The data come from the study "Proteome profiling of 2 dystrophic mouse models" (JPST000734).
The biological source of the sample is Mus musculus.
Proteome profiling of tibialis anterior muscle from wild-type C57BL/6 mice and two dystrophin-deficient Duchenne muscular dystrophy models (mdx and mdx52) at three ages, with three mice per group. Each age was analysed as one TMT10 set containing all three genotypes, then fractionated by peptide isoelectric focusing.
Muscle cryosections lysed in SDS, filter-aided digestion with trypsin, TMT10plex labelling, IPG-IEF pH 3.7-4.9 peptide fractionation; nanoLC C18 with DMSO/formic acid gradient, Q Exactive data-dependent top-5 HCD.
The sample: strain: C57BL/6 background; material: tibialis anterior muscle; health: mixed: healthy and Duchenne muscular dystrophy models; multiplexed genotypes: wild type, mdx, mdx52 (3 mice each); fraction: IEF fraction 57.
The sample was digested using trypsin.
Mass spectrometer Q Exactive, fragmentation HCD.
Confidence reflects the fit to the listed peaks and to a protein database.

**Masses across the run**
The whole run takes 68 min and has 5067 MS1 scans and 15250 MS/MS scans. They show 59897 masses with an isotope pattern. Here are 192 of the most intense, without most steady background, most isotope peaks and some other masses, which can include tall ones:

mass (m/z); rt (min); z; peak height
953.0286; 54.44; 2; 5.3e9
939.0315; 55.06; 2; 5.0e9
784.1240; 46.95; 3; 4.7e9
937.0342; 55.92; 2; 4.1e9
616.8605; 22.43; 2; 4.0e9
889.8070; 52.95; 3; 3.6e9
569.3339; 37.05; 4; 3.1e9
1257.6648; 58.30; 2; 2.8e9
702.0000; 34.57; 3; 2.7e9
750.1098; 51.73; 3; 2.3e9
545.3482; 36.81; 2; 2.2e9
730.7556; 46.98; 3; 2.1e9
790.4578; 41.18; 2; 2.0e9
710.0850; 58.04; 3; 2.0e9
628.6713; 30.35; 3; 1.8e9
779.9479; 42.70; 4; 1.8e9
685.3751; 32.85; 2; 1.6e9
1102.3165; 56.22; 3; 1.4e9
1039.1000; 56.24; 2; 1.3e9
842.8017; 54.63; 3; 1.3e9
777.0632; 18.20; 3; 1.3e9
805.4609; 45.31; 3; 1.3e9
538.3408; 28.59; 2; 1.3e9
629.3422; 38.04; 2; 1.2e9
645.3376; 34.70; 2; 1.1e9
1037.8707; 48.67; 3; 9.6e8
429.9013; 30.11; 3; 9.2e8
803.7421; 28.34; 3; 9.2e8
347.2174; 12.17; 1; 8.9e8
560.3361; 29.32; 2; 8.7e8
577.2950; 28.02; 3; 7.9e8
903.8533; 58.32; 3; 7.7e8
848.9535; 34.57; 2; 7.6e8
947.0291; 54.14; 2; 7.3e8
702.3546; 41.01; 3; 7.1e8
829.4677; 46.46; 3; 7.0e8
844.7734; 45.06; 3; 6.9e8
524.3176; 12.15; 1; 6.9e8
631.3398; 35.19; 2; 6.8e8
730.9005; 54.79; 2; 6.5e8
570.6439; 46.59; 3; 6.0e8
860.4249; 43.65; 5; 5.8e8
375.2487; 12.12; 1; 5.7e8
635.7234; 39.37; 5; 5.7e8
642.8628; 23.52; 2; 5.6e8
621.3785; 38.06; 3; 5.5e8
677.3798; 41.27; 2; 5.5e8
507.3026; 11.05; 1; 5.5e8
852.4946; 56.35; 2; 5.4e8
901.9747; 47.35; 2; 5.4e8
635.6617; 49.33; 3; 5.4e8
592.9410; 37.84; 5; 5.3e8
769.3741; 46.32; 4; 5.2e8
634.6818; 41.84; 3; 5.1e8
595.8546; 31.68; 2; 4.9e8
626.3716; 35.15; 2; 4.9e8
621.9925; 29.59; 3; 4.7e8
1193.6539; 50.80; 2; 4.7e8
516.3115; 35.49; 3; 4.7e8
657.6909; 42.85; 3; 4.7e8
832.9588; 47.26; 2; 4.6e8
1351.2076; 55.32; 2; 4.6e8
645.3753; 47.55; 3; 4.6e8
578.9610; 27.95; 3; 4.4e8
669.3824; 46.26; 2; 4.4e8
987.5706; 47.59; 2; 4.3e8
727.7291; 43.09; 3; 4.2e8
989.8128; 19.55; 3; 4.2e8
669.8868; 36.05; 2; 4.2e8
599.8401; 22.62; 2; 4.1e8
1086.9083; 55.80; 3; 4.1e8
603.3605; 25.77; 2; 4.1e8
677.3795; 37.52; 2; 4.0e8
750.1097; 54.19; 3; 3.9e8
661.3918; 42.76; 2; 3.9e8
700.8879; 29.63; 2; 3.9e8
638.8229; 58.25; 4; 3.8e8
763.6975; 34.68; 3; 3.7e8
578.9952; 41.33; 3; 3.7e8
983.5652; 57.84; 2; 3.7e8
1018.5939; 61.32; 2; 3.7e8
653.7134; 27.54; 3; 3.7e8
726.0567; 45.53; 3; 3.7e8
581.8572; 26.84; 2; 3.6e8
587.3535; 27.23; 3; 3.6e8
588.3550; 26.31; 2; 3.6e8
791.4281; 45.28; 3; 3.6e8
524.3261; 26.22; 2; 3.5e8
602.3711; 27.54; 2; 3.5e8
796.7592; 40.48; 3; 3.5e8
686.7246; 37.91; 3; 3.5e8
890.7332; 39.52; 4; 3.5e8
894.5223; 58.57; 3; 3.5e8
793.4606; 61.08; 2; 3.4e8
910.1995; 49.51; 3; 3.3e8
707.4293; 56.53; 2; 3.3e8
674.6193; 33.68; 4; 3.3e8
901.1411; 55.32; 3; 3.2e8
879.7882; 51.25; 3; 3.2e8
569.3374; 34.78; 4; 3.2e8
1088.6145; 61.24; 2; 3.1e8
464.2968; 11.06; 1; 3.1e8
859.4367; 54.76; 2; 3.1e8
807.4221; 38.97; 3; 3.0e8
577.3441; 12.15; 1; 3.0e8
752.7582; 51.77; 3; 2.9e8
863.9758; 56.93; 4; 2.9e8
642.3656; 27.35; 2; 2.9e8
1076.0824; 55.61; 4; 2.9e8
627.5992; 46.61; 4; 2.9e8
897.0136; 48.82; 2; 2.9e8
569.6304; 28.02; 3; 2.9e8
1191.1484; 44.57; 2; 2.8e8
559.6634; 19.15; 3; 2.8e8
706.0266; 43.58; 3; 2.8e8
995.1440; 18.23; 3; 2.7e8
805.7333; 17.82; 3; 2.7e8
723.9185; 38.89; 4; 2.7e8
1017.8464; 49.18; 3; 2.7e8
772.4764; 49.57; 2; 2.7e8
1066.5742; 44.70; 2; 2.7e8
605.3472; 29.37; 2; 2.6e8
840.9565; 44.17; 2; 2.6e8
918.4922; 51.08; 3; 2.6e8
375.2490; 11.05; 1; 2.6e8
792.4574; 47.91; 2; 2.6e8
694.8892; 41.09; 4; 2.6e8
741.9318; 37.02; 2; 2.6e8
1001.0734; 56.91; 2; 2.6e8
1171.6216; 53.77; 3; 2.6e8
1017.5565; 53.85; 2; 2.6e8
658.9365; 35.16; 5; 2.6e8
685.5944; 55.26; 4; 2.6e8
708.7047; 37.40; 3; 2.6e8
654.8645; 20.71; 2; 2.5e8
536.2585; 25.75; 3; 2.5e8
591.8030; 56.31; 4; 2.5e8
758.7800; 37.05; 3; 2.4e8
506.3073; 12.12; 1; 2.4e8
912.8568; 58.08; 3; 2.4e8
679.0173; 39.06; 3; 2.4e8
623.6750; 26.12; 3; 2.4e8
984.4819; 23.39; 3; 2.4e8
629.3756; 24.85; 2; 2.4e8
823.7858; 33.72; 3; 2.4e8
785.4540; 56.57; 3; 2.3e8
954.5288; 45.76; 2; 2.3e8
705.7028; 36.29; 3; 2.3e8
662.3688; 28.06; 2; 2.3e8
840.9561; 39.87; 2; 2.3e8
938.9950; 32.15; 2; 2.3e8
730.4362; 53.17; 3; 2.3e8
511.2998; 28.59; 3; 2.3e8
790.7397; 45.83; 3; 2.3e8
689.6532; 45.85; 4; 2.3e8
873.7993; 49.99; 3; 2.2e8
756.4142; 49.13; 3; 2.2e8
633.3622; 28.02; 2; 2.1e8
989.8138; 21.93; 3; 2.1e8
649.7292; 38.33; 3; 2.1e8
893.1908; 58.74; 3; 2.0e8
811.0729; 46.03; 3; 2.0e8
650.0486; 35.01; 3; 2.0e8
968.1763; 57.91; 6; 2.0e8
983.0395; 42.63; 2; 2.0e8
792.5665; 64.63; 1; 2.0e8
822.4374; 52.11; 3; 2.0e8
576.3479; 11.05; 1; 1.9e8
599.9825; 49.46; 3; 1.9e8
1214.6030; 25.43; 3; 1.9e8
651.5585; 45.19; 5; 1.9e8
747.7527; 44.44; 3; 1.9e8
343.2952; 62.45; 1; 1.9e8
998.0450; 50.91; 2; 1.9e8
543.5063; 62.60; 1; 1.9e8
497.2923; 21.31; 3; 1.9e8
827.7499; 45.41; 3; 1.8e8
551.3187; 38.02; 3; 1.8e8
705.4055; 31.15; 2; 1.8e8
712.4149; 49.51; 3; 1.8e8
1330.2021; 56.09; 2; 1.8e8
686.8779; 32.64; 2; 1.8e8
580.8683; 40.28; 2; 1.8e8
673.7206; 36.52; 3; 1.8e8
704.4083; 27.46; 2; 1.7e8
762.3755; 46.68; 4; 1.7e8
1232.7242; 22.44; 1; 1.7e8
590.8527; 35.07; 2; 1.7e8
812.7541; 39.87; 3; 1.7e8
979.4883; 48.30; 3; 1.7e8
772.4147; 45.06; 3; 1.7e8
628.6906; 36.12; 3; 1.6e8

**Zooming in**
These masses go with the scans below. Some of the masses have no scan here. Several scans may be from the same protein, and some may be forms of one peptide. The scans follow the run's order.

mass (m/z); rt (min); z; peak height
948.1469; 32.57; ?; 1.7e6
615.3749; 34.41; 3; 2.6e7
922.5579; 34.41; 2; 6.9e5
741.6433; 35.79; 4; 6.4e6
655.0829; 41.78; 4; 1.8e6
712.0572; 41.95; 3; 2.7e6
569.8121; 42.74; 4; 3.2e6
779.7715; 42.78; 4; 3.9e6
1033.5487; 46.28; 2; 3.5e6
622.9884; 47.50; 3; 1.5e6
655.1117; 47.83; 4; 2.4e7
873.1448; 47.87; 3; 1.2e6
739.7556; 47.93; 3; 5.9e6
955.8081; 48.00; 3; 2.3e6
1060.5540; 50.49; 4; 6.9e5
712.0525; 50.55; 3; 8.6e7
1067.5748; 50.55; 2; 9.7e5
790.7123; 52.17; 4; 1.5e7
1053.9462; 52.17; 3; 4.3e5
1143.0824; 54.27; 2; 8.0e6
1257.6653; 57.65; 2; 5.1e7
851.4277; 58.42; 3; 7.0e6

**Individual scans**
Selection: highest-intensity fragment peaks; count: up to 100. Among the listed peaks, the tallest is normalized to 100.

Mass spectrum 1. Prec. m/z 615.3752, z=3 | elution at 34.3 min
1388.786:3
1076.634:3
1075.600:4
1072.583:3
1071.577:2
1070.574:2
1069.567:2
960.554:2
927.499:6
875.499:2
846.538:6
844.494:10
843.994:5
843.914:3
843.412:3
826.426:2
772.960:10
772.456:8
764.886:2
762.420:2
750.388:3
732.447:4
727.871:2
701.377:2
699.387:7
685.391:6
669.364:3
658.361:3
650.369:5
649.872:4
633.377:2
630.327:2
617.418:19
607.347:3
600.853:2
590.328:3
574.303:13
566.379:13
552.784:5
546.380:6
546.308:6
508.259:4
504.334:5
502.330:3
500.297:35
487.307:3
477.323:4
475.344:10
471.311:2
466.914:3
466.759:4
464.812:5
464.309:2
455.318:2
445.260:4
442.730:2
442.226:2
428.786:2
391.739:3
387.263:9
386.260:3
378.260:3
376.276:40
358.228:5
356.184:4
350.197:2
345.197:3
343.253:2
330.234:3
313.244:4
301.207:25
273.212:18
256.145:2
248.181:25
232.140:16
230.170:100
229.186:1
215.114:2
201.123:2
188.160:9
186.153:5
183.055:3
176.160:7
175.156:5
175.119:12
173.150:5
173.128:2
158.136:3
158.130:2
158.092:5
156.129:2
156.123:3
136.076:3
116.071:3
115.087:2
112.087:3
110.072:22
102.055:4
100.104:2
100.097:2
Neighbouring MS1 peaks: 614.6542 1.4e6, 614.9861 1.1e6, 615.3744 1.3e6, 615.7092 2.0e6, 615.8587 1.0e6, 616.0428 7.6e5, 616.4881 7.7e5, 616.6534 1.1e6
Interpretation: [TMT6plex]-APK[TMT6plex]EDIDAAVK[TMT6plex] [firm]
Protein: Bifunctional glutamate/proline--tRNA ligase (Eprs1, Q8CGC7)
Fragment assignments: E immonium (102.055), tag ion (230.170), a(1) (273.212), b(1) (301.207), y(1) (376.276), b(3) 2+ (378.260), y(2) (475.344), b(5) 2+ (500.297), y(3) (546.380), y(4) (617.418), b(8) 2+ (649.872), b(8) 2+ isotope (650.369), b(9) 2+ (685.391), PK[TMT6plex]ED internal (699.387), y(5) (732.447), y(10) 2+ (772.456), y(10) 2+ isotope (772.960), PK[TMT6plex]EDID internal (927.499), y(7) (960.554), y(8)-H2O (1071.577), y(8)-NH3 (1072.583)

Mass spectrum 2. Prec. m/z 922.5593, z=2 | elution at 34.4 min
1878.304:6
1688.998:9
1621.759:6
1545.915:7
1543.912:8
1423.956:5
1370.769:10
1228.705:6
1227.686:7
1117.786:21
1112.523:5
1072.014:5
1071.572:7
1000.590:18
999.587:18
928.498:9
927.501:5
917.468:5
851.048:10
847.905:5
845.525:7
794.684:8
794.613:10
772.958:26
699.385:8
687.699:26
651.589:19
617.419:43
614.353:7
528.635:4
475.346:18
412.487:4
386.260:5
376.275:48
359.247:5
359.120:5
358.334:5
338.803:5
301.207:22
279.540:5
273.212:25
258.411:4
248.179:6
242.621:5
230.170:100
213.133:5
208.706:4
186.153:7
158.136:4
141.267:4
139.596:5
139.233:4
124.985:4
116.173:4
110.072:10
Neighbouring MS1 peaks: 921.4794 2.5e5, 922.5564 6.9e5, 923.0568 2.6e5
Same neutral mass as scan 1, at another charge and at about the same time. Recurring here: that scan's b(1), y(1), y(2) and y(4).
Interpretation: [TMT6plex]-APK[TMT6plex]EDIDAAVK[TMT6plex] [firm]
Protein: Bifunctional glutamate/proline--tRNA ligase (Eprs1, Q8CGC7)
Fragment assignments: tag ion (230.170), a(1) (273.212), b(1) (301.207), y(1)-NH3 (359.247), y(1) (376.275), y(2) (475.346), b(7) 2+ (614.353), y(4) (617.419), PK[TMT6plex]ED internal (699.385), y(6) (845.525), PK[TMT6plex]EDID internal (927.501), b(5) (999.587), b(5) isotope (1000.590), y(10) (1543.912)

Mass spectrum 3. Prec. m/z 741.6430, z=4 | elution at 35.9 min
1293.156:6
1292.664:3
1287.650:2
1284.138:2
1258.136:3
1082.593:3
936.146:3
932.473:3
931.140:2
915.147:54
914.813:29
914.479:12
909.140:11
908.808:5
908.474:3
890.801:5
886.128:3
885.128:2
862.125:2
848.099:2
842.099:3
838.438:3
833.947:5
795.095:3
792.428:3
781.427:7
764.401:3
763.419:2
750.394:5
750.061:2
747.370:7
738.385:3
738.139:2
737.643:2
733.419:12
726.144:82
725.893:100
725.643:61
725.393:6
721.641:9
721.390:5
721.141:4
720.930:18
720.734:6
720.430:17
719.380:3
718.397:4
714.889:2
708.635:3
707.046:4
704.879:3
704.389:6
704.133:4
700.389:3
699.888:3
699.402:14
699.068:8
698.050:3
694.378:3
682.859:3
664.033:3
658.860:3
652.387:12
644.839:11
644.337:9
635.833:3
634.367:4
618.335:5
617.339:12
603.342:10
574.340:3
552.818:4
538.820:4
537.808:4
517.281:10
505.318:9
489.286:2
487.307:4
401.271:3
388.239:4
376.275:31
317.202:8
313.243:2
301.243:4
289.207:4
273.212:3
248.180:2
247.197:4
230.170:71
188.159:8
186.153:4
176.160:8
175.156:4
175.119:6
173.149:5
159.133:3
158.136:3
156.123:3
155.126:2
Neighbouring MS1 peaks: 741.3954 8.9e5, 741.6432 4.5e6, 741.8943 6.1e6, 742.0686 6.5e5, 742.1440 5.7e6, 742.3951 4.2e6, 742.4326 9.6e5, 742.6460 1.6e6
Interpretation: [TMT6plex]-SAETEK[TMT6plex]EM[Oxidation]ANMK[TMT6plex]EEFEK[TMT6plex] [fair]; [TMT6plex]-SAETEK[TMT6plex]EMANM[Oxidation]K[TMT6plex]EEFEK[TMT6plex] [speculative]
The fragments leave the site open.
Protein: Myosin-1 (Myh1, Q5SX40)
Fragment assignments (best match): tag ion (230.170), a(1) (289.207), b(1) (317.202), y(1) (376.275), b(2) (388.239), y(2)-H2O (487.307), a(3) (489.286), y(2) (505.318), b(3) (517.281), b(6) 2+ (552.818), b(7) 2+ (617.339), b(4) (618.335), y(6) 2+ (634.367), y(15) 4+ (644.839), y(3) (652.387), y(7) 2+ (699.888), y(7) 2+ isotope (700.389), a(5) (719.380), p-CH4SO 4+ (725.643), p-CH4SO 4+ isotope (725.893), p-CH4SO 4+ 2nd isotope (726.144), b(5) (747.370), y(4)-H2O (763.419), y(4)-NH3 (764.401), y(4) (781.427), y(9) 2+ (792.428)

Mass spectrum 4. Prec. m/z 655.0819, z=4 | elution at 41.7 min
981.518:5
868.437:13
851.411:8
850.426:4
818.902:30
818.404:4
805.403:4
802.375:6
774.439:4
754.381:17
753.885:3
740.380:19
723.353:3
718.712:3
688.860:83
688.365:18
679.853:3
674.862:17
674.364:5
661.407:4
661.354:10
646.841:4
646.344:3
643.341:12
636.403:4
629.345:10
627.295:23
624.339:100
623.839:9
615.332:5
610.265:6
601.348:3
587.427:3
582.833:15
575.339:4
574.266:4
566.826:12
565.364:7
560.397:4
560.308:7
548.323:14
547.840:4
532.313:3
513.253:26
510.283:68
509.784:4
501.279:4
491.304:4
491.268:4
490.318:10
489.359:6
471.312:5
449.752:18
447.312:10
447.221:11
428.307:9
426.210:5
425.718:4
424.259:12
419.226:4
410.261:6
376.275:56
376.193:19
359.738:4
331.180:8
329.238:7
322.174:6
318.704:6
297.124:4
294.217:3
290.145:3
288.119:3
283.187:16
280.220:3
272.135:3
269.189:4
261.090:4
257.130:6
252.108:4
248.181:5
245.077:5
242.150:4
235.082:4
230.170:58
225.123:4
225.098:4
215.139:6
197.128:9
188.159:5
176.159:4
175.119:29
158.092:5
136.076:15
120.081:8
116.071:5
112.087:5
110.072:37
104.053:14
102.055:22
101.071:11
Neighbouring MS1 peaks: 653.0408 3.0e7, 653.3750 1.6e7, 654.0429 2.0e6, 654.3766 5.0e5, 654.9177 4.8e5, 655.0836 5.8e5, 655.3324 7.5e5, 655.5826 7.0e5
Interpretation: [TMT6plex]-K[TMT6plex]MEGDLN[Deamidated]EMEIQLNHSNR [firm]
Protein: Myosin-1 (Myh1, Q5SX40) (or a close relative)
Fragment assignments: Q immonium (101.071), E immonium (102.055), M immonium (104.053), H immonium (110.072), R-NH3 immonium (112.087), y(1)-NH3 (158.092), y(1) (175.119), HS internal (225.098), tag ion (230.170), IQ internal (242.150), N[Deamidated]E internal (245.077), NH internal (252.108), y(4) 2+ (257.130), ME internal (261.090), y(2)-NH3 (272.135), b(1) 2+ (294.217), b(2) 2+ (359.738), y(3) (376.193), b(3) 2+ (424.259), y(7)-H2O 2+ (425.718), y(7)-NH3 2+ (426.210), y(8) 2+ (491.268), b(5)-H2O 2+ (501.279), b(5) 2+ (510.283), y(4) (513.253), b(6) 2+ (566.826), b(1) (587.427), y(5)-NH3 (610.265), b(7)-H2O 2+ (615.332), b(7) 2+ (624.339), y(5) (627.295), b(8)-H2O 2+ (679.853), b(8) 2+ (688.860), y(6)-NH3 (723.353), y(6) (740.380), b(9) 2+ (754.381), b(10) 2+ (818.902), y(7)-H2O (850.426), y(7)-NH3 (851.411), y(7) (868.437), y(8) (981.518)

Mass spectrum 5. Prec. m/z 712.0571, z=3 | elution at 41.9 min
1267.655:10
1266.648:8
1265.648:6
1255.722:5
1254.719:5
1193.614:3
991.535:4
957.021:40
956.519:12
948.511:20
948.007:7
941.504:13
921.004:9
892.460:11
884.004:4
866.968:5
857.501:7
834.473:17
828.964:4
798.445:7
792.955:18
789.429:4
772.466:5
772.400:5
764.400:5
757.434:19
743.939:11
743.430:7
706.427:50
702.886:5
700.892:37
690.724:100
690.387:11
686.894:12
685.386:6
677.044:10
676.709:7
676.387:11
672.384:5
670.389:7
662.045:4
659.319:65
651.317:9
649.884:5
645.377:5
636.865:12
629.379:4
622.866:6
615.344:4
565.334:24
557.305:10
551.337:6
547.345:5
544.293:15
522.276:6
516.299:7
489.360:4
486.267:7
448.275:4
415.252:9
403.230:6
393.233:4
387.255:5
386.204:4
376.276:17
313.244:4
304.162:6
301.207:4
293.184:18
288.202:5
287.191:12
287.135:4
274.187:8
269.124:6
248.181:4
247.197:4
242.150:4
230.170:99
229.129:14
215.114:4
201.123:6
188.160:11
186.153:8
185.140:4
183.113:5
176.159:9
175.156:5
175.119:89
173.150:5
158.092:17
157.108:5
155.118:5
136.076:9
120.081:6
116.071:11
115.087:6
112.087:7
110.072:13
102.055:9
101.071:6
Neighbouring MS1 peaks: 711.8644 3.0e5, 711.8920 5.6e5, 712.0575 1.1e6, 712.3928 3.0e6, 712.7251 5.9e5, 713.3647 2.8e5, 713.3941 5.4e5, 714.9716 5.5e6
Interpretation: [TMT6plex]-GQEDLK[TMT6plex]E[Methyl]QLAM[Oxidation]VER [good]
Protein: Myosin-1 (Myh1, Q5SX40) (or a close relative)
Fragment assignments: Q immonium (101.071), E immonium (102.055), R-NH3 immonium (112.087), y(1)-H2O (157.108), y(1)-NH3 (158.092), y(1) (175.119), tag ion (230.170), y(2)-NH3 (287.135), b(1) (287.191), y(2) (304.162), y(3)-NH3 (386.204), a(2) (387.255), y(3) (403.230), b(2) (415.252), y(4)-CH4SO (486.267), a(3) (516.299), b(3) (544.293), y(5)-CH4SO (557.305), b(6) 2+ (565.334), K[TMT6plex]E[Methyl]Q internal (629.379), b(7) 2+ (636.865), b(4) (659.319), y(6)-CH4SO (670.389), p-CH4SO 3+ (690.724), b(8) 2+ (700.892), b(9) 2+ (757.434), b(5) (772.400), b(10) 2+ (792.955), y(7)-CH4SO (798.445), y(8)-CH4SO (941.504), b(7)-H2O (1254.719), b(7)-H2O isotope (1255.722)

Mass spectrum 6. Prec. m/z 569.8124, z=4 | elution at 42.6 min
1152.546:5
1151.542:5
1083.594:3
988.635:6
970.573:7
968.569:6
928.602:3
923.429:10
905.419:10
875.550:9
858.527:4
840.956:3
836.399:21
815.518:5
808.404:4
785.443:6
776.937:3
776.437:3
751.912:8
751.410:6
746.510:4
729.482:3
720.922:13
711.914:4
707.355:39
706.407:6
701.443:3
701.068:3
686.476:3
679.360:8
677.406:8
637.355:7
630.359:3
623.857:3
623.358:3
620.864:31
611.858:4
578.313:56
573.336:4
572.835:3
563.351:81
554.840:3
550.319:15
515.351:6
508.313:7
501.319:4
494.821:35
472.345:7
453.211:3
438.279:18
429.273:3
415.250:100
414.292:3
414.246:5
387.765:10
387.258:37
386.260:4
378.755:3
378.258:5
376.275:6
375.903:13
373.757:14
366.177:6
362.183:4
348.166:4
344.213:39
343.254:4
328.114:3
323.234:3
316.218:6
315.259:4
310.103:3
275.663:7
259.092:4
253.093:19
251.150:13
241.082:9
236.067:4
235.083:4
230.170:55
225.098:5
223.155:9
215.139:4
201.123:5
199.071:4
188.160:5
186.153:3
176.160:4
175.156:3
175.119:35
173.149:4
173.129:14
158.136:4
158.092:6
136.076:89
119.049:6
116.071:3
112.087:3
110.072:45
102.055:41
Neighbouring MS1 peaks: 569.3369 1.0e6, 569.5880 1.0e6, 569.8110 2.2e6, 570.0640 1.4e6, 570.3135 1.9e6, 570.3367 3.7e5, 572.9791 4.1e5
Interpretation: [TMT6plex]-NAYEESLDHLETLK[TMT6plex]R [firm]
Protein: Myosin-1 (Myh1, Q5SX40)
Fragment assignments: E immonium (102.055), H immonium (110.072), R-NH3 immonium (112.087), Y immonium (136.076), y(1)-NH3 (158.092), SL-CO internal (173.129), y(1) (175.119), SL internal (201.123), TL internal (215.139), HL-CO internal (223.155), DH-CO internal (225.098), tag ion (230.170), EE-H2O internal (241.082), HL internal (251.150), DH internal (253.093), EE internal (259.092), a(1) (316.218), y(3) 2+ (323.234), b(1) (344.213), LDH internal (366.177), y(4) 2+ (373.757), y(7) 3+ (375.903), a(2) (387.258), y(8) 3+ (414.246), b(2) (415.250), y(5)-H2O 2+ (429.273), y(5) 2+ (438.279), SLDH internal (453.211), y(6) 2+ (494.821), y(2)-NH3 (515.351), a(3) (550.319), y(7)-NH3 2+ (554.840), y(7) 2+ (563.351), b(3) (578.313), y(8)-H2O 2+ (611.858), y(8) 2+ (620.864), y(9) 2+ (677.406), a(4) (679.360), ETLK[TMT6plex] internal (701.443), b(4) (707.355), y(10)-H2O 2+ (711.914), y(10) 2+ (720.922), y(4)-NH3 (729.482), y(4) (746.510), y(11)-H2O 2+ (776.437), y(11)-NH3 2+ (776.937), y(11) 2+ (785.443), a(5) (808.404), b(5) (836.399), y(12)-H2O 2+ (840.956), y(5)-NH3 (858.527), y(5) (875.550), b(6)-H2O (905.419), b(6) (923.429), y(6) (988.635), b(8) (1151.542), b(8) isotope (1152.546)

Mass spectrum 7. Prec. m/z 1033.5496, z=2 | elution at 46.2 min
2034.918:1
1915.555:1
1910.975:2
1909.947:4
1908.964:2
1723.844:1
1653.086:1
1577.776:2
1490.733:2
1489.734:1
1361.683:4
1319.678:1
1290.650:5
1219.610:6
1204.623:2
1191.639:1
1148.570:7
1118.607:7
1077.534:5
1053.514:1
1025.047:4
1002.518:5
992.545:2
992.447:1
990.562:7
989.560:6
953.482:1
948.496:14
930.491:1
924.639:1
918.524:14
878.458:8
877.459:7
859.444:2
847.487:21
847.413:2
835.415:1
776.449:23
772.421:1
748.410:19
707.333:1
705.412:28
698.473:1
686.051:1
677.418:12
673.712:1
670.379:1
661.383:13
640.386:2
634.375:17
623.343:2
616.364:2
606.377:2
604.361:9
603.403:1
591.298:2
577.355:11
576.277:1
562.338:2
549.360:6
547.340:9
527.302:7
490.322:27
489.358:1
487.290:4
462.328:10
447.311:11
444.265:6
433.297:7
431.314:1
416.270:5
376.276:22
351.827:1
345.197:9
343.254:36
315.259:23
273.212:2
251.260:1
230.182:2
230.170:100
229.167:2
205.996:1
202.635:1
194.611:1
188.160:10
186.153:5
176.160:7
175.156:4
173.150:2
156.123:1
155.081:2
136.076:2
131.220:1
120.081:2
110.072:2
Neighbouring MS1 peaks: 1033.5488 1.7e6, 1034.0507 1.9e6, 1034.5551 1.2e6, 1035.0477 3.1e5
Interpretation: [TMT6plex]-LFSGAAAAAEAESGGGGGK[TMT6plex] [firm]
Protein: Myosin-1 (Myh1, Q5SX40)
Fragment assignments: F immonium (120.081), tag ion (230.170), a(1) (315.259), b(1) (343.254), y(1) (376.276), y(2)-NH3 (416.270), y(2) (433.297), a(2) (462.328), b(2) (490.322), y(4) (547.340), a(3) (549.360), b(3) (577.355), y(5) (604.361), a(4) (606.377), b(4)-H2O (616.364), b(4) (634.375), y(6) (661.383), a(5) (677.418), b(5) (705.412), y(7) (748.410), b(6) (776.449), b(7) (847.487), y(8)-H2O (859.444), y(8) (877.459), y(8) isotope (878.458), b(8) (918.524), y(9)-H2O (930.491), y(9) (948.496), b(9) (989.560), b(9) isotope (990.562), y(10) (1077.534), b(10) (1118.607), y(11) (1148.570), y(12) (1219.610), y(13) (1290.650), y(14) (1361.683), y(16) (1489.734), y(16) isotope (1490.733), y(18) (1723.844)

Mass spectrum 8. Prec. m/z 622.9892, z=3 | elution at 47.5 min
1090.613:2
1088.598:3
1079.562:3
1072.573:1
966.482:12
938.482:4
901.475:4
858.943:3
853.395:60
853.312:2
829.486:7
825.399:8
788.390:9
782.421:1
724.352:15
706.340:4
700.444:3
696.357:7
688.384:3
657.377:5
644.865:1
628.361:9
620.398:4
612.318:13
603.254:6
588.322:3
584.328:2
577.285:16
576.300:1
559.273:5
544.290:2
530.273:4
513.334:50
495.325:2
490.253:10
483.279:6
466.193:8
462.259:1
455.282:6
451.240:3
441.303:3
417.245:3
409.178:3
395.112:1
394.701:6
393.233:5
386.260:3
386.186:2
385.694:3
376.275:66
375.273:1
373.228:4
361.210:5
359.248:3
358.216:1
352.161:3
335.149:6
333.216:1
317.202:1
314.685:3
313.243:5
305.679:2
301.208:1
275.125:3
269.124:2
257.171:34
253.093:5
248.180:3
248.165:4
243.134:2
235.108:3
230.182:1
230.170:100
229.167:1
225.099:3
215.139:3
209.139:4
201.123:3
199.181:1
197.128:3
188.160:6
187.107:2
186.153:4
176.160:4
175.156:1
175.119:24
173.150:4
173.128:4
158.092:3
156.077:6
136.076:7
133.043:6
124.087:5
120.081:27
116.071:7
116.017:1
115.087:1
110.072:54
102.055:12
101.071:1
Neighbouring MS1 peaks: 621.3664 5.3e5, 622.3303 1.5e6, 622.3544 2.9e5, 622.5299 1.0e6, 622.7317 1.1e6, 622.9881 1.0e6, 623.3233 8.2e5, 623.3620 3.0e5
Interpretation: [TMT6plex]-MESFELLC[Carbamidomethyl]DHK[TMT6plex] [firm]
Protein: Regulator of microtubule dynamics protein 2 (Rmdn2, Q8BSE0)
Fragment assignments: E immonium (102.055), H immonium (110.072), F immonium (120.081), C(cam) immonium (133.043), EL-CO internal (215.139), DH-CO internal (225.099), tag ion (230.170), SF internal (235.108), EL internal (243.134), DH internal (253.093), y(2) 2+ (257.171), y(3)-H2O 2+ (305.679), y(3) 2+ (314.685), a(1) (333.216), y(1)-NH3 (359.248), b(1) (361.210), y(1) (376.275), y(4)-H2O 2+ (385.694), y(4)-NH3 2+ (386.186), y(4) 2+ (394.701), y(5) 2+ (451.240), a(2) (462.259), b(2) (490.253), y(2)-H2O (495.325), y(2) (513.334), b(3)-H2O (559.273), b(3) (577.285), y(3) (628.361), a(4) (696.357), b(4)-H2O (706.340), b(4) (724.352), y(4) (788.390), a(5) (825.399), b(5) (853.395), y(5) (901.475), a(6) (938.482), b(6) (966.482), b(7) (1079.562)

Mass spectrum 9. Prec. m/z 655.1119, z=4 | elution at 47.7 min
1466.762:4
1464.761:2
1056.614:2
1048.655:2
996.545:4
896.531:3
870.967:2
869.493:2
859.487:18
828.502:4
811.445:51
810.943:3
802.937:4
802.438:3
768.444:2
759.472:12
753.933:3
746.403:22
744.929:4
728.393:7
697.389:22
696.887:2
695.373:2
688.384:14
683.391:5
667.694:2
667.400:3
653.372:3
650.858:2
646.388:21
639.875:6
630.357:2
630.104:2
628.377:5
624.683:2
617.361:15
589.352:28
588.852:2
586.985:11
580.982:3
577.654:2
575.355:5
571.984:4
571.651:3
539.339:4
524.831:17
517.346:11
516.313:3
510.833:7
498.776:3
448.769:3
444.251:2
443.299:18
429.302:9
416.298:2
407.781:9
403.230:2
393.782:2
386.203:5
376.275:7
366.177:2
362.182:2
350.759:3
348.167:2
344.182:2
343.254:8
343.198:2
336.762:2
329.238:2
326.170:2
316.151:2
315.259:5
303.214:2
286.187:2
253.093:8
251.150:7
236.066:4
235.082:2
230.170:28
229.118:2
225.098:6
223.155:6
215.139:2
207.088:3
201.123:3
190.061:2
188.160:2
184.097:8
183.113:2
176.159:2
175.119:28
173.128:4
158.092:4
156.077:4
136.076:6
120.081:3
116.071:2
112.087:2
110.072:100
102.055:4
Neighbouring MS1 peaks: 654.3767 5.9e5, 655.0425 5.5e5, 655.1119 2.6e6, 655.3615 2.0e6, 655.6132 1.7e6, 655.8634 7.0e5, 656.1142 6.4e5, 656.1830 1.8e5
Interpretation: [TMT6plex]-IK[TMT6plex]NAYEESLDHLETLK[Succinyl]R [good]
Protein: Myosin-1 (Myh1, Q5SX40)
Fragment assignments: E immonium (102.055), H immonium (110.072), R-NH3 immonium (112.087), Y immonium (136.076), y(1)-NH3 (158.092), SL-CO internal (173.128), y(1) (175.119), SL-H2O internal (183.113), SL internal (201.123), TL internal (215.139), HL-CO internal (223.155), DH-CO internal (225.098), LD internal (229.118), tag ion (230.170), HL internal (251.150), DH internal (253.093), a(1) (315.259), SLD internal (316.151), LET-H2O internal (326.170), b(1) (343.254), LET internal (344.182), b(2) 2+ (350.759), LDH internal (366.177), y(2)-NH3 (386.203), y(2) (403.230), b(3) 2+ (407.781), b(4) 2+ (443.299), y(7) 2+ (498.776), y(3) (516.313), b(5) 2+ (524.831), b(11) 3+ (586.985), b(6) 2+ (589.352), y(4) (617.361), b(12) 3+ (624.683), p-NH3 4+ (650.858), b(13) 3+ (667.694), b(8)-H2O 2+ (688.384), b(8) 2+ (697.389), y(5)-H2O (728.393), b(9)-H2O 2+ (744.929), y(5) (746.403), b(9) 2+ (753.933), b(10)-H2O 2+ (802.438), b(10)-NH3 2+ (802.937), b(10) 2+ (811.445), y(6) (859.487), b(11)-H2O 2+ (870.967), y(7) (996.545), b(5) (1048.655)

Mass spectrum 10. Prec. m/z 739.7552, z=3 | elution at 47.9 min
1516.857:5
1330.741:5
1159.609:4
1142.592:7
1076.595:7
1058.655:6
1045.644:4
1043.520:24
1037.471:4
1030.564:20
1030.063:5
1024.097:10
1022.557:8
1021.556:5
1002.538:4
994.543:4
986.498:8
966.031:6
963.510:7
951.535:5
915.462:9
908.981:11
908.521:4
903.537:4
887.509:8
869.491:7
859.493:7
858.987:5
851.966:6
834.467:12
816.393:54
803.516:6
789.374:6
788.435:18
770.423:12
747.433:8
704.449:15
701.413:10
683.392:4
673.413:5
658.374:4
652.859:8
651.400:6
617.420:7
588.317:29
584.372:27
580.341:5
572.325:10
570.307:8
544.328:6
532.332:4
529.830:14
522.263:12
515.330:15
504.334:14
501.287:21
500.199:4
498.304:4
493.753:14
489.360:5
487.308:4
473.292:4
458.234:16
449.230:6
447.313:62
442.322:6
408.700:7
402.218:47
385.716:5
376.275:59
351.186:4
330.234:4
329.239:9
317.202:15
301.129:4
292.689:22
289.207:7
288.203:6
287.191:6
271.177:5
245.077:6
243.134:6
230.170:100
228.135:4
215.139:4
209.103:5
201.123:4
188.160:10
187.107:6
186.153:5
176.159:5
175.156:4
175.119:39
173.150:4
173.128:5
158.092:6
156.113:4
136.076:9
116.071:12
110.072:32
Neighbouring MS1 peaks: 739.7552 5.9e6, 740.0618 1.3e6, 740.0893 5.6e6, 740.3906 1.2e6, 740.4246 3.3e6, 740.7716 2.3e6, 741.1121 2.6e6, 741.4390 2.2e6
Interpretation: [TMT6plex]-GDVSISVE[Methyl]EGK[TMT6plex]ENLLR [good]
Protein: Bifunctional glutamate/proline--tRNA ligase (Eprs1, Q8CGC7)
Fragment assignments: y(1)-NH3 (158.092), y(1) (175.119), tag ion (230.170), y(2)-NH3 (271.177), b(1) (287.191), y(2) (288.203), b(2) (402.218), a(3) (473.292), y(4)-NH3 (498.304), b(3) (501.287), y(4) (515.330), y(7) 2+ (529.830), EGK[TMT6plex] internal (544.328), b(4)-H2O (570.307), b(4) (588.317), GK[TMT6plex]EN internal (658.374), b(5)-H2O (683.392), b(6)-H2O (770.423), b(6) (788.435), b(12) 2+ (851.966), y(13) 2+ (858.987), y(13) 2+ isotope (859.493), b(7)-H2O (869.491), b(7) (887.509), y(14) 2+ (908.521), b(13) 2+ (908.981), y(15) 2+ (966.031), b(8) (1030.564), y(7) (1058.655), b(9) (1159.609), y(9) (1330.741), y(11) (1516.857)

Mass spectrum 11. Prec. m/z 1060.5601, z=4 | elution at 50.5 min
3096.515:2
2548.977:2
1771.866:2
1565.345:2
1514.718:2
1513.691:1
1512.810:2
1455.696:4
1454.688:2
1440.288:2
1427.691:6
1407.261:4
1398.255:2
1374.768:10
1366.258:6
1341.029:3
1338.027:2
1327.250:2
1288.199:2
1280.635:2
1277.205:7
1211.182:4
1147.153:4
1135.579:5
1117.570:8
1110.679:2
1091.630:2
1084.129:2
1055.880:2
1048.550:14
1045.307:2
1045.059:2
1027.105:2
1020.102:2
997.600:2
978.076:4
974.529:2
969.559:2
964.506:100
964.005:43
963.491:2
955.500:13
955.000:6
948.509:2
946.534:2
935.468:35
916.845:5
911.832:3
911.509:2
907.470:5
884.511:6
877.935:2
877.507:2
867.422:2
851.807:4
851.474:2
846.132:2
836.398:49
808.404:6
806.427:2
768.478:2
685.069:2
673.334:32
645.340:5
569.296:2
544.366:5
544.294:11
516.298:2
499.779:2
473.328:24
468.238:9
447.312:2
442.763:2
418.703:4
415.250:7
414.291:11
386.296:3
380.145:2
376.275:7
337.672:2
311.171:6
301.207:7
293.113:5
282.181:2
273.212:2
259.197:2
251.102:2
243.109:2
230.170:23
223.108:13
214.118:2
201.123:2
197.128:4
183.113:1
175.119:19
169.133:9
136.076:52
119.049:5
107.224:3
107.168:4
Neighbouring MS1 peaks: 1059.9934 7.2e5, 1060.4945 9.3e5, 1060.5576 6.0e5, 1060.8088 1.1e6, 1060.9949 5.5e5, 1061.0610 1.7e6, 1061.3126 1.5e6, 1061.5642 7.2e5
Interpretation: [TMT6plex]-GQEEYVLSYEPVNQQEVNYTRPVIILGPM[Oxidation]K[TMT6plex]DR [good]
Protein: Disks large homolog 1 (Dlg1, Q811D0)
Fragment assignments: Y immonium (136.076), y(1) (175.119), tag ion (230.170), a(1) (259.197), PVN internal (311.171), SYE internal (380.145), b(2) (415.250), a(3) (516.298), b(3) (544.294), a(4) (645.340), b(4) (673.334), a(5) (808.404), b(5) (836.398), y(6)-CH4SO (884.511), a(6) (907.470), b(6) (935.468), y(6) (948.509), y(7)-CH4SO (997.600), b(7) (1048.550), y(8)-CH4SO (1110.679), b(8)-H2O (1117.570), b(8) (1135.579), b(9)-H2O (1280.635), y(22)-NH3 2+ (1398.255), b(10) (1427.691)

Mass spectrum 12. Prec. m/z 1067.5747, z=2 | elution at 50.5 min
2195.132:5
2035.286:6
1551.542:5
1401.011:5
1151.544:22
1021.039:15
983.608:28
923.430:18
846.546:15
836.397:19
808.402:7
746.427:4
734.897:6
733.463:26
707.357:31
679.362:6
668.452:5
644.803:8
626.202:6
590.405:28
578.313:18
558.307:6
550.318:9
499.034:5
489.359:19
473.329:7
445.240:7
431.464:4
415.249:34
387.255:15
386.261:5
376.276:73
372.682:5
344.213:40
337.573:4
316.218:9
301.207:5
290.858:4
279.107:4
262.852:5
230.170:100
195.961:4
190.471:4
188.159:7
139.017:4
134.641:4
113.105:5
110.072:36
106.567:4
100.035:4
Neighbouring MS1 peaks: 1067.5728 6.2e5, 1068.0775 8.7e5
Relative to scan 6, this peptide measures about 142.09 Da lighter. The peaks in common include scan 6's b(1), b(2), b(3), b(4), b(5), b(6) and b(8). Shifted by that mass: that scan's y(5) to 733.463 (y(4) here), y(6) to 846.546 (y(5) here).
Interpretation: [TMT6plex]-NAYEESLDHLE[Methyl]TLK[TMT6plex] [good]
Protein: Myosin-1 (Myh1, Q5SX40)
Fragment assignments: H immonium (110.072), tag ion (230.170), a(1) (316.218), b(1) (344.213), y(1) (376.276), a(2) (387.255), b(2) (415.249), y(2) (489.359), a(3) (550.318), b(3) (578.313), y(3) (590.405), b(9) 2+ (644.803), a(4) (679.362), b(4) (707.357), y(4) (733.463), a(5) (808.402), b(5) (836.397), y(5) (846.546), b(6) (923.430), y(6) (983.608), b(8) (1151.544)

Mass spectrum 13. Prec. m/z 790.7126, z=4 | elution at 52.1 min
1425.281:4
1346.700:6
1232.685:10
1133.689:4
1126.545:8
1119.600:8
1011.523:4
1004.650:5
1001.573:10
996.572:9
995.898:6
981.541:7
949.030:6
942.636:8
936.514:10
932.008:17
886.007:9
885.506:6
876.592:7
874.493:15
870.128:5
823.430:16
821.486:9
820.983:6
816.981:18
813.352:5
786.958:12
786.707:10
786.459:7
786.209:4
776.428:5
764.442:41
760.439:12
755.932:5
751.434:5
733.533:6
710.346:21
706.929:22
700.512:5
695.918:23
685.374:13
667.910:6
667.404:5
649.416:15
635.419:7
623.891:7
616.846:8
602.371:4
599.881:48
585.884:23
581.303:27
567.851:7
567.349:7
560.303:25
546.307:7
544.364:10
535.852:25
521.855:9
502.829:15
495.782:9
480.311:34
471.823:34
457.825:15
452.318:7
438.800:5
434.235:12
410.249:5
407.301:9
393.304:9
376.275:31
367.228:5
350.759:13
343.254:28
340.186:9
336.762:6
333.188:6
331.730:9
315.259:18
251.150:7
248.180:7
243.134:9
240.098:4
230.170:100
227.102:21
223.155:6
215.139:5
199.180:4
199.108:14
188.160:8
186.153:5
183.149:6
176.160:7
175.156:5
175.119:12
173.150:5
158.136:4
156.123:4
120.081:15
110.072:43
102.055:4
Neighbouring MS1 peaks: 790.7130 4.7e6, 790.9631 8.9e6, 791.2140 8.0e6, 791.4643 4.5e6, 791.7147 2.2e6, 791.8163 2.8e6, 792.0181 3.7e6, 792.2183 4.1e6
Interpretation: [TMT6plex]-IK[TMT6plex]LEQQVDDLEGSLEQE[Methyl]K[TMT6plex]K[TMT6plex] [good]
Protein: Myosin-1 (Myh1, Q5SX40) (or a close relative)
Fragment assignments: E immonium (102.055), LE-CO internal (215.139), tag ion (230.170), LE internal (243.134), a(1) (315.259), b(1) (343.254), b(2) 2+ (350.759), y(1) (376.275), b(3) 2+ (407.301), y(3) 2+ (438.800), b(4) 2+ (471.823), y(4) 2+ (502.829), b(5) 2+ (535.852), y(5) 2+ (567.349), y(5) 2+ isotope (567.851), b(6) 2+ (599.881), y(6) 2+ (623.891), b(7) 2+ (649.416), y(7) 2+ (667.404), y(7) 2+ isotope (667.910), y(8) 2+ (695.918), b(2) (700.512), b(8) 2+ (706.929), y(2) (733.533), y(9)-H2O 2+ (751.434), b(9)-NH3 2+ (755.932), y(9) 2+ (760.439), b(9) 2+ (764.442), p-H2O 4+ (786.209), p-NH3 4+ (786.459), p-NH3 4+ isotope (786.707), p-NH3 4+ 2nd isotope (786.958), y(10) 2+ (816.981), b(10) 2+ (820.983), b(10) 2+ isotope (821.486), y(11) 2+ (874.493), y(3) (876.592), b(11) 2+ (885.506), b(11) 2+ isotope (886.007), y(12) 2+ (932.008), b(4) (942.636), y(13) 2+ (981.541), y(4) (1004.650), y(5) (1133.689)

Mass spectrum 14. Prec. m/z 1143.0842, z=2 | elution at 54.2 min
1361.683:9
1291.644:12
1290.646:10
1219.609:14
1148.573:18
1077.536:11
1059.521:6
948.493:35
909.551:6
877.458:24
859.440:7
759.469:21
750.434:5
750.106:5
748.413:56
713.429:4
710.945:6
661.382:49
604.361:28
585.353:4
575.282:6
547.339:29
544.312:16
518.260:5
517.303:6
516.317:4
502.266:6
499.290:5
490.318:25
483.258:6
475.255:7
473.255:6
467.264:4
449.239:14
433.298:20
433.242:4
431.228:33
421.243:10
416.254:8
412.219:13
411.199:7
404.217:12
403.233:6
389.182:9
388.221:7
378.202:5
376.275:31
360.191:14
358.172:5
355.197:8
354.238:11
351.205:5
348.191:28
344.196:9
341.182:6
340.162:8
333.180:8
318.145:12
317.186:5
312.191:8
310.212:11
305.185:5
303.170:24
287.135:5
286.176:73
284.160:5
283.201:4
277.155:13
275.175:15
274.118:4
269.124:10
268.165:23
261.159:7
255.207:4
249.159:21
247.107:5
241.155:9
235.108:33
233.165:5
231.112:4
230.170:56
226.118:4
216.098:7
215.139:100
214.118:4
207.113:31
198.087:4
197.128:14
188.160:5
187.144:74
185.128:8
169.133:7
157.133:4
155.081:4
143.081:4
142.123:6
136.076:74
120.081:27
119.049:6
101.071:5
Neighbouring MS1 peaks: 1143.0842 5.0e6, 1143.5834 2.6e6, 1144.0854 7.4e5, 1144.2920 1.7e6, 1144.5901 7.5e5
Relative to scan 7, this peptide measures about 219.07 Da heavier. Shared peaks include that scan's y(7), y(8), y(9), y(10), y(11), y(12), y(13) and y(14).
Interpretation: TLAYLFSGAAAAAEAESGGGGGK[TMT6plex] [firm]
Protein: Myosin-1 (Myh1, Q5SX40)
Fragment assignments: F immonium (120.081), Y immonium (136.076), AA internal (143.081), LA-CO internal (157.133), LA internal (185.128), a(2) (187.144), b(2)-H2O (197.128), SGA-H2O internal (198.087), AY-CO internal (207.113), AAA internal (214.118), b(2) (215.139), SGA internal (216.098), tag ion (230.170), LF-CO internal (233.165), AY internal (235.108), YL-CO internal (249.159), LF internal (261.159), b(3)-H2O (268.165), YL internal (277.155), b(3) (286.176), SGAA internal (287.135), LAY internal (348.191), y(1) (376.275), a(4) (421.243), b(4)-H2O (431.228), y(2) (433.298), b(4) (449.239), y(3) (490.318), b(5)-H2O (544.312), y(4) (547.339), y(5) (604.361), y(6) (661.382), y(7) (748.413), y(8)-H2O (859.440), y(8) (877.458), y(9) (948.493), y(10)-H2O (1059.521), y(10) (1077.536), y(11) (1148.573), y(12) (1219.609), y(13) (1290.646), y(13) isotope (1291.644), y(14) (1361.683)

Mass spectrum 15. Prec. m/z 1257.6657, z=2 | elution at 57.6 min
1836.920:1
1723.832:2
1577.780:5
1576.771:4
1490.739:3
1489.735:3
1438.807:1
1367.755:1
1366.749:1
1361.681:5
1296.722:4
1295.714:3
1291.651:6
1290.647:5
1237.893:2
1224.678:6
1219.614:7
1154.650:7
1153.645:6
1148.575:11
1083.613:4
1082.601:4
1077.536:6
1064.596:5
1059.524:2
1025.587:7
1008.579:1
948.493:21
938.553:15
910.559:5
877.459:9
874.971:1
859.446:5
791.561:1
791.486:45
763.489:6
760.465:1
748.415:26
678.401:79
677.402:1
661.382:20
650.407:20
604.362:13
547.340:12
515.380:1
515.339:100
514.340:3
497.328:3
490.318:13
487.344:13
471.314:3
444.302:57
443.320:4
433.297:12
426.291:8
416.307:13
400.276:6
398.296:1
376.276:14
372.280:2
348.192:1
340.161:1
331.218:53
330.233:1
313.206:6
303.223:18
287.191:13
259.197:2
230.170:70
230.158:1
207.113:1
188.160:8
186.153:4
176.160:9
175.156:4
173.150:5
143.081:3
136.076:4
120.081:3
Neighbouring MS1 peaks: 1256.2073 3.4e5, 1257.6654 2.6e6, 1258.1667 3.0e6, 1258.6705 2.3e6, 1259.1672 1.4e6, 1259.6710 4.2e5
Against scan 14, the neutral mass is about 229.16 Da heavier. The peaks in common include scan 14's y(7), y(8), y(9), y(10), y(11), y(12), y(13) and y(14). Shifted by that mass: scan 14's b(2) to 444.302, b(3) to 515.339, b(4) to 678.401.
Interpretation: [TMT6plex]-TLAYLFSGAAAAAEAESGGGGGK[TMT6plex] [firm]
Protein: Myosin-1 (Myh1, Q5SX40)
Fragment assignments: F immonium (120.081), Y immonium (136.076), AA internal (143.081), tag ion (230.170), a(1) (303.223), b(1) (331.218), LAY internal (348.192), y(1) (376.276), a(2) (416.307), b(2)-H2O (426.291), y(2) (433.297), b(2) (444.302), a(3) (487.344), y(3) (490.318), b(3)-H2O (497.328), b(3) (515.339), y(4) (547.340), y(5) (604.362), a(4) (650.407), y(6) (661.382), b(4) (678.401), y(7) (748.415), a(5) (763.489), b(5) (791.486), y(8)-H2O (859.446), y(8) (877.459), a(6) (910.559), b(6) (938.553), y(9) (948.493), b(7) (1025.587), y(10)-H2O (1059.524), b(8)-H2O (1064.596), y(10) (1077.536), b(8) (1082.601), b(8) isotope (1083.613), y(11) (1148.575), b(9) (1153.645), b(9) isotope (1154.650), y(12) (1219.614), b(10) (1224.678), y(13) (1290.647), y(13) isotope (1291.651), b(11) (1295.714), b(11) isotope (1296.722), y(14) (1361.681), b(12) (1366.749), b(12) isotope (1367.755), y(16) (1489.735), y(16) isotope (1490.739), y(17) (1576.771), y(17) isotope (1577.780), y(18) (1723.832), y(19) (1836.920)

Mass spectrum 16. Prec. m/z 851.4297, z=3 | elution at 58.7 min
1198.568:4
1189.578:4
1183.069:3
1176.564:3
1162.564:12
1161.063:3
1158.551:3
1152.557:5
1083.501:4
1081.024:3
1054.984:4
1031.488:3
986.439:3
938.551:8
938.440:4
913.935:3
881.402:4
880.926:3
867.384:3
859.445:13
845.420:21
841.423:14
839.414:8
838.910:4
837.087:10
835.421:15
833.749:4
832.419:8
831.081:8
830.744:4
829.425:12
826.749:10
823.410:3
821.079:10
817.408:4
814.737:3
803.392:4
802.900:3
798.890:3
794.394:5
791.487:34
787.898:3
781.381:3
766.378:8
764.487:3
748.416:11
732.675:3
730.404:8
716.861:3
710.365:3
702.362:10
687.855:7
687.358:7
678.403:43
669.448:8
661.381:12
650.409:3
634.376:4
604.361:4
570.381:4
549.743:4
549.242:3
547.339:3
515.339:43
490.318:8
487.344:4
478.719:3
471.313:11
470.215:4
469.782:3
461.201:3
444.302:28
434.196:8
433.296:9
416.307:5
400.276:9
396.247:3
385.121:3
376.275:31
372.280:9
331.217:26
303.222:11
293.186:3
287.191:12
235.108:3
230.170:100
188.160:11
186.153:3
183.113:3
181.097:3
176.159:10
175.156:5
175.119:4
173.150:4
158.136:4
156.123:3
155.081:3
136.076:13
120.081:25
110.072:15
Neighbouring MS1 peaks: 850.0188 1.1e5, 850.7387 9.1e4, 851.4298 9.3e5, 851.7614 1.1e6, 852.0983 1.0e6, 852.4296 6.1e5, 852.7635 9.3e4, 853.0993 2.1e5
Against scan 15, this peptide measures about 37.95 Da heavier. Recurring here: that scan's b(6), y(1), y(2), y(3), y(4), y(5), y(6) and y(7). Shifted by that mass: that scan's y(9) to 986.439.
Interpretation: [TMT6plex]-TLAYLFSGAAAAAEAESGGGGGK[TMT6plex] and a calcium ion in place of two protons (+37.947 Da), position not fixed by the fragments [good]
Protein: Myosin-1 (Myh1, Q5SX40)
Fragment assignments: F immonium (120.081), Y immonium (136.076), tag ion (230.170), AY internal (235.108), a(1) (303.222), b(1) (331.217), y(1) (376.275), a(2) (416.307), y(2) (433.296), b(2) (444.302), a(3) (487.344), y(3) (490.318), b(3) (515.339), y(4) (547.339), y(10)-H2O 2+ (549.242), y(10)-H2O 2+ isotope (549.743), y(5) (604.361), a(4) (650.409), y(6) (661.381), b(4) (678.403), y(7)-H2O (730.404), y(7) (748.416), b(5) (791.487), p-H2O 3+ (845.420), y(18) 2+ (881.402), b(6) (938.551), y(9) (986.439), y(21) 2+ (1054.984)

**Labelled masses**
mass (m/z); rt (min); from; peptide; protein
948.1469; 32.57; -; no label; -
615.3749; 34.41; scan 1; [TMT6plex]-APK[TMT6plex]EDIDAAVK[TMT6plex]; Eprs1
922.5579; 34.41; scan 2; [TMT6plex]-APK[TMT6plex]EDIDAAVK[TMT6plex]; Eprs1
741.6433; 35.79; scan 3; [TMT6plex]-SAETEK[TMT6plex]EM[Oxidation]ANMK[TMT6plex]EEFEK[TMT6plex] (site uncertain); Myh1
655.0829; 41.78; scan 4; [TMT6plex]-K[TMT6plex]MEGDLN[Deamidated]EMEIQLNHSNR; Myh1 (or a close relative)
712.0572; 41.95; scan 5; [TMT6plex]-GQEDLK[TMT6plex]E[Methyl]QLAM[Oxidation]VER; Myh1 (or a close relative)
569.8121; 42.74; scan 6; [TMT6plex]-NAYEESLDHLETLK[TMT6plex]R; Myh1
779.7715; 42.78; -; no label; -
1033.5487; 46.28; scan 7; [TMT6plex]-LFSGAAAAAEAESGGGGGK[TMT6plex]; Myh1
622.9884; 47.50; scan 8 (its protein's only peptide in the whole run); [TMT6plex]-MESFELLC[Carbamidomethyl]DHK[TMT6plex]; Rmdn2 (rests on one peptide)
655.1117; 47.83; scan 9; [TMT6plex]-IK[TMT6plex]NAYEESLDHLETLK[Succinyl]R; Myh1
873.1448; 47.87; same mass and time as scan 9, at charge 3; [TMT6plex]-IK[TMT6plex]NAYEESLDHLETLK[Succinyl]R; Myh1
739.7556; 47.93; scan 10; [TMT6plex]-GDVSISVE[Methyl]EGK[TMT6plex]ENLLR; Eprs1
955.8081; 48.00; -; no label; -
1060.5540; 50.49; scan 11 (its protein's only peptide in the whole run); [TMT6plex]-GQEEYVLSYEPVNQQEVNYTRPVIILGPM[Oxidation]K[TMT6plex]DR; Dlg1 (rests on one peptide)
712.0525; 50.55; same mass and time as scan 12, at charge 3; [TMT6plex]-NAYEESLDHLE[Methyl]TLK[TMT6plex]; Myh1
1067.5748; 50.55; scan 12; [TMT6plex]-NAYEESLDHLE[Methyl]TLK[TMT6plex]; Myh1
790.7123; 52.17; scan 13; [TMT6plex]-IK[TMT6plex]LEQQVDDLEGSLEQE[Methyl]K[TMT6plex]K[TMT6plex]; Myh1 (or a close relative)
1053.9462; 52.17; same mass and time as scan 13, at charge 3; [TMT6plex]-IK[TMT6plex]LEQQVDDLEGSLEQE[Methyl]K[TMT6plex]K[TMT6plex]; Myh1 (or a close relative)
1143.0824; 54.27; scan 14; TLAYLFSGAAAAAEAESGGGGGK[TMT6plex]; Myh1
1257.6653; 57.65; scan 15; [TMT6plex]-TLAYLFSGAAAAAEAESGGGGGK[TMT6plex]; Myh1
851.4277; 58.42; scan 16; [TMT6plex]-TLAYLFSGAAAAAEAESGGGGGK[TMT6plex] + a calcium ion in place of two protons (+37.947 Da) (site open); Myh1

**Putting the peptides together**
- Scans 1, 2 and 10: 2 peptides of Bifunctional glutamate/proline--tRNA ligase (Eprs1, Q8CGC7). These scans cover residues 26-41 and 772-782 of its 1512 residues.
- Scans 3, 4, 5, 6, 7, 9, 12, 13, 14, 15 and 16: 9 peptides of Myosin-1 (Myh1, Q5SX40). These scans cover residues 619-641, 849-865, 1032-1050, 1491-1507, 1624-1641 and 1670-1683 of its 1942 residues. 3 of the peptides could also come from a close relative.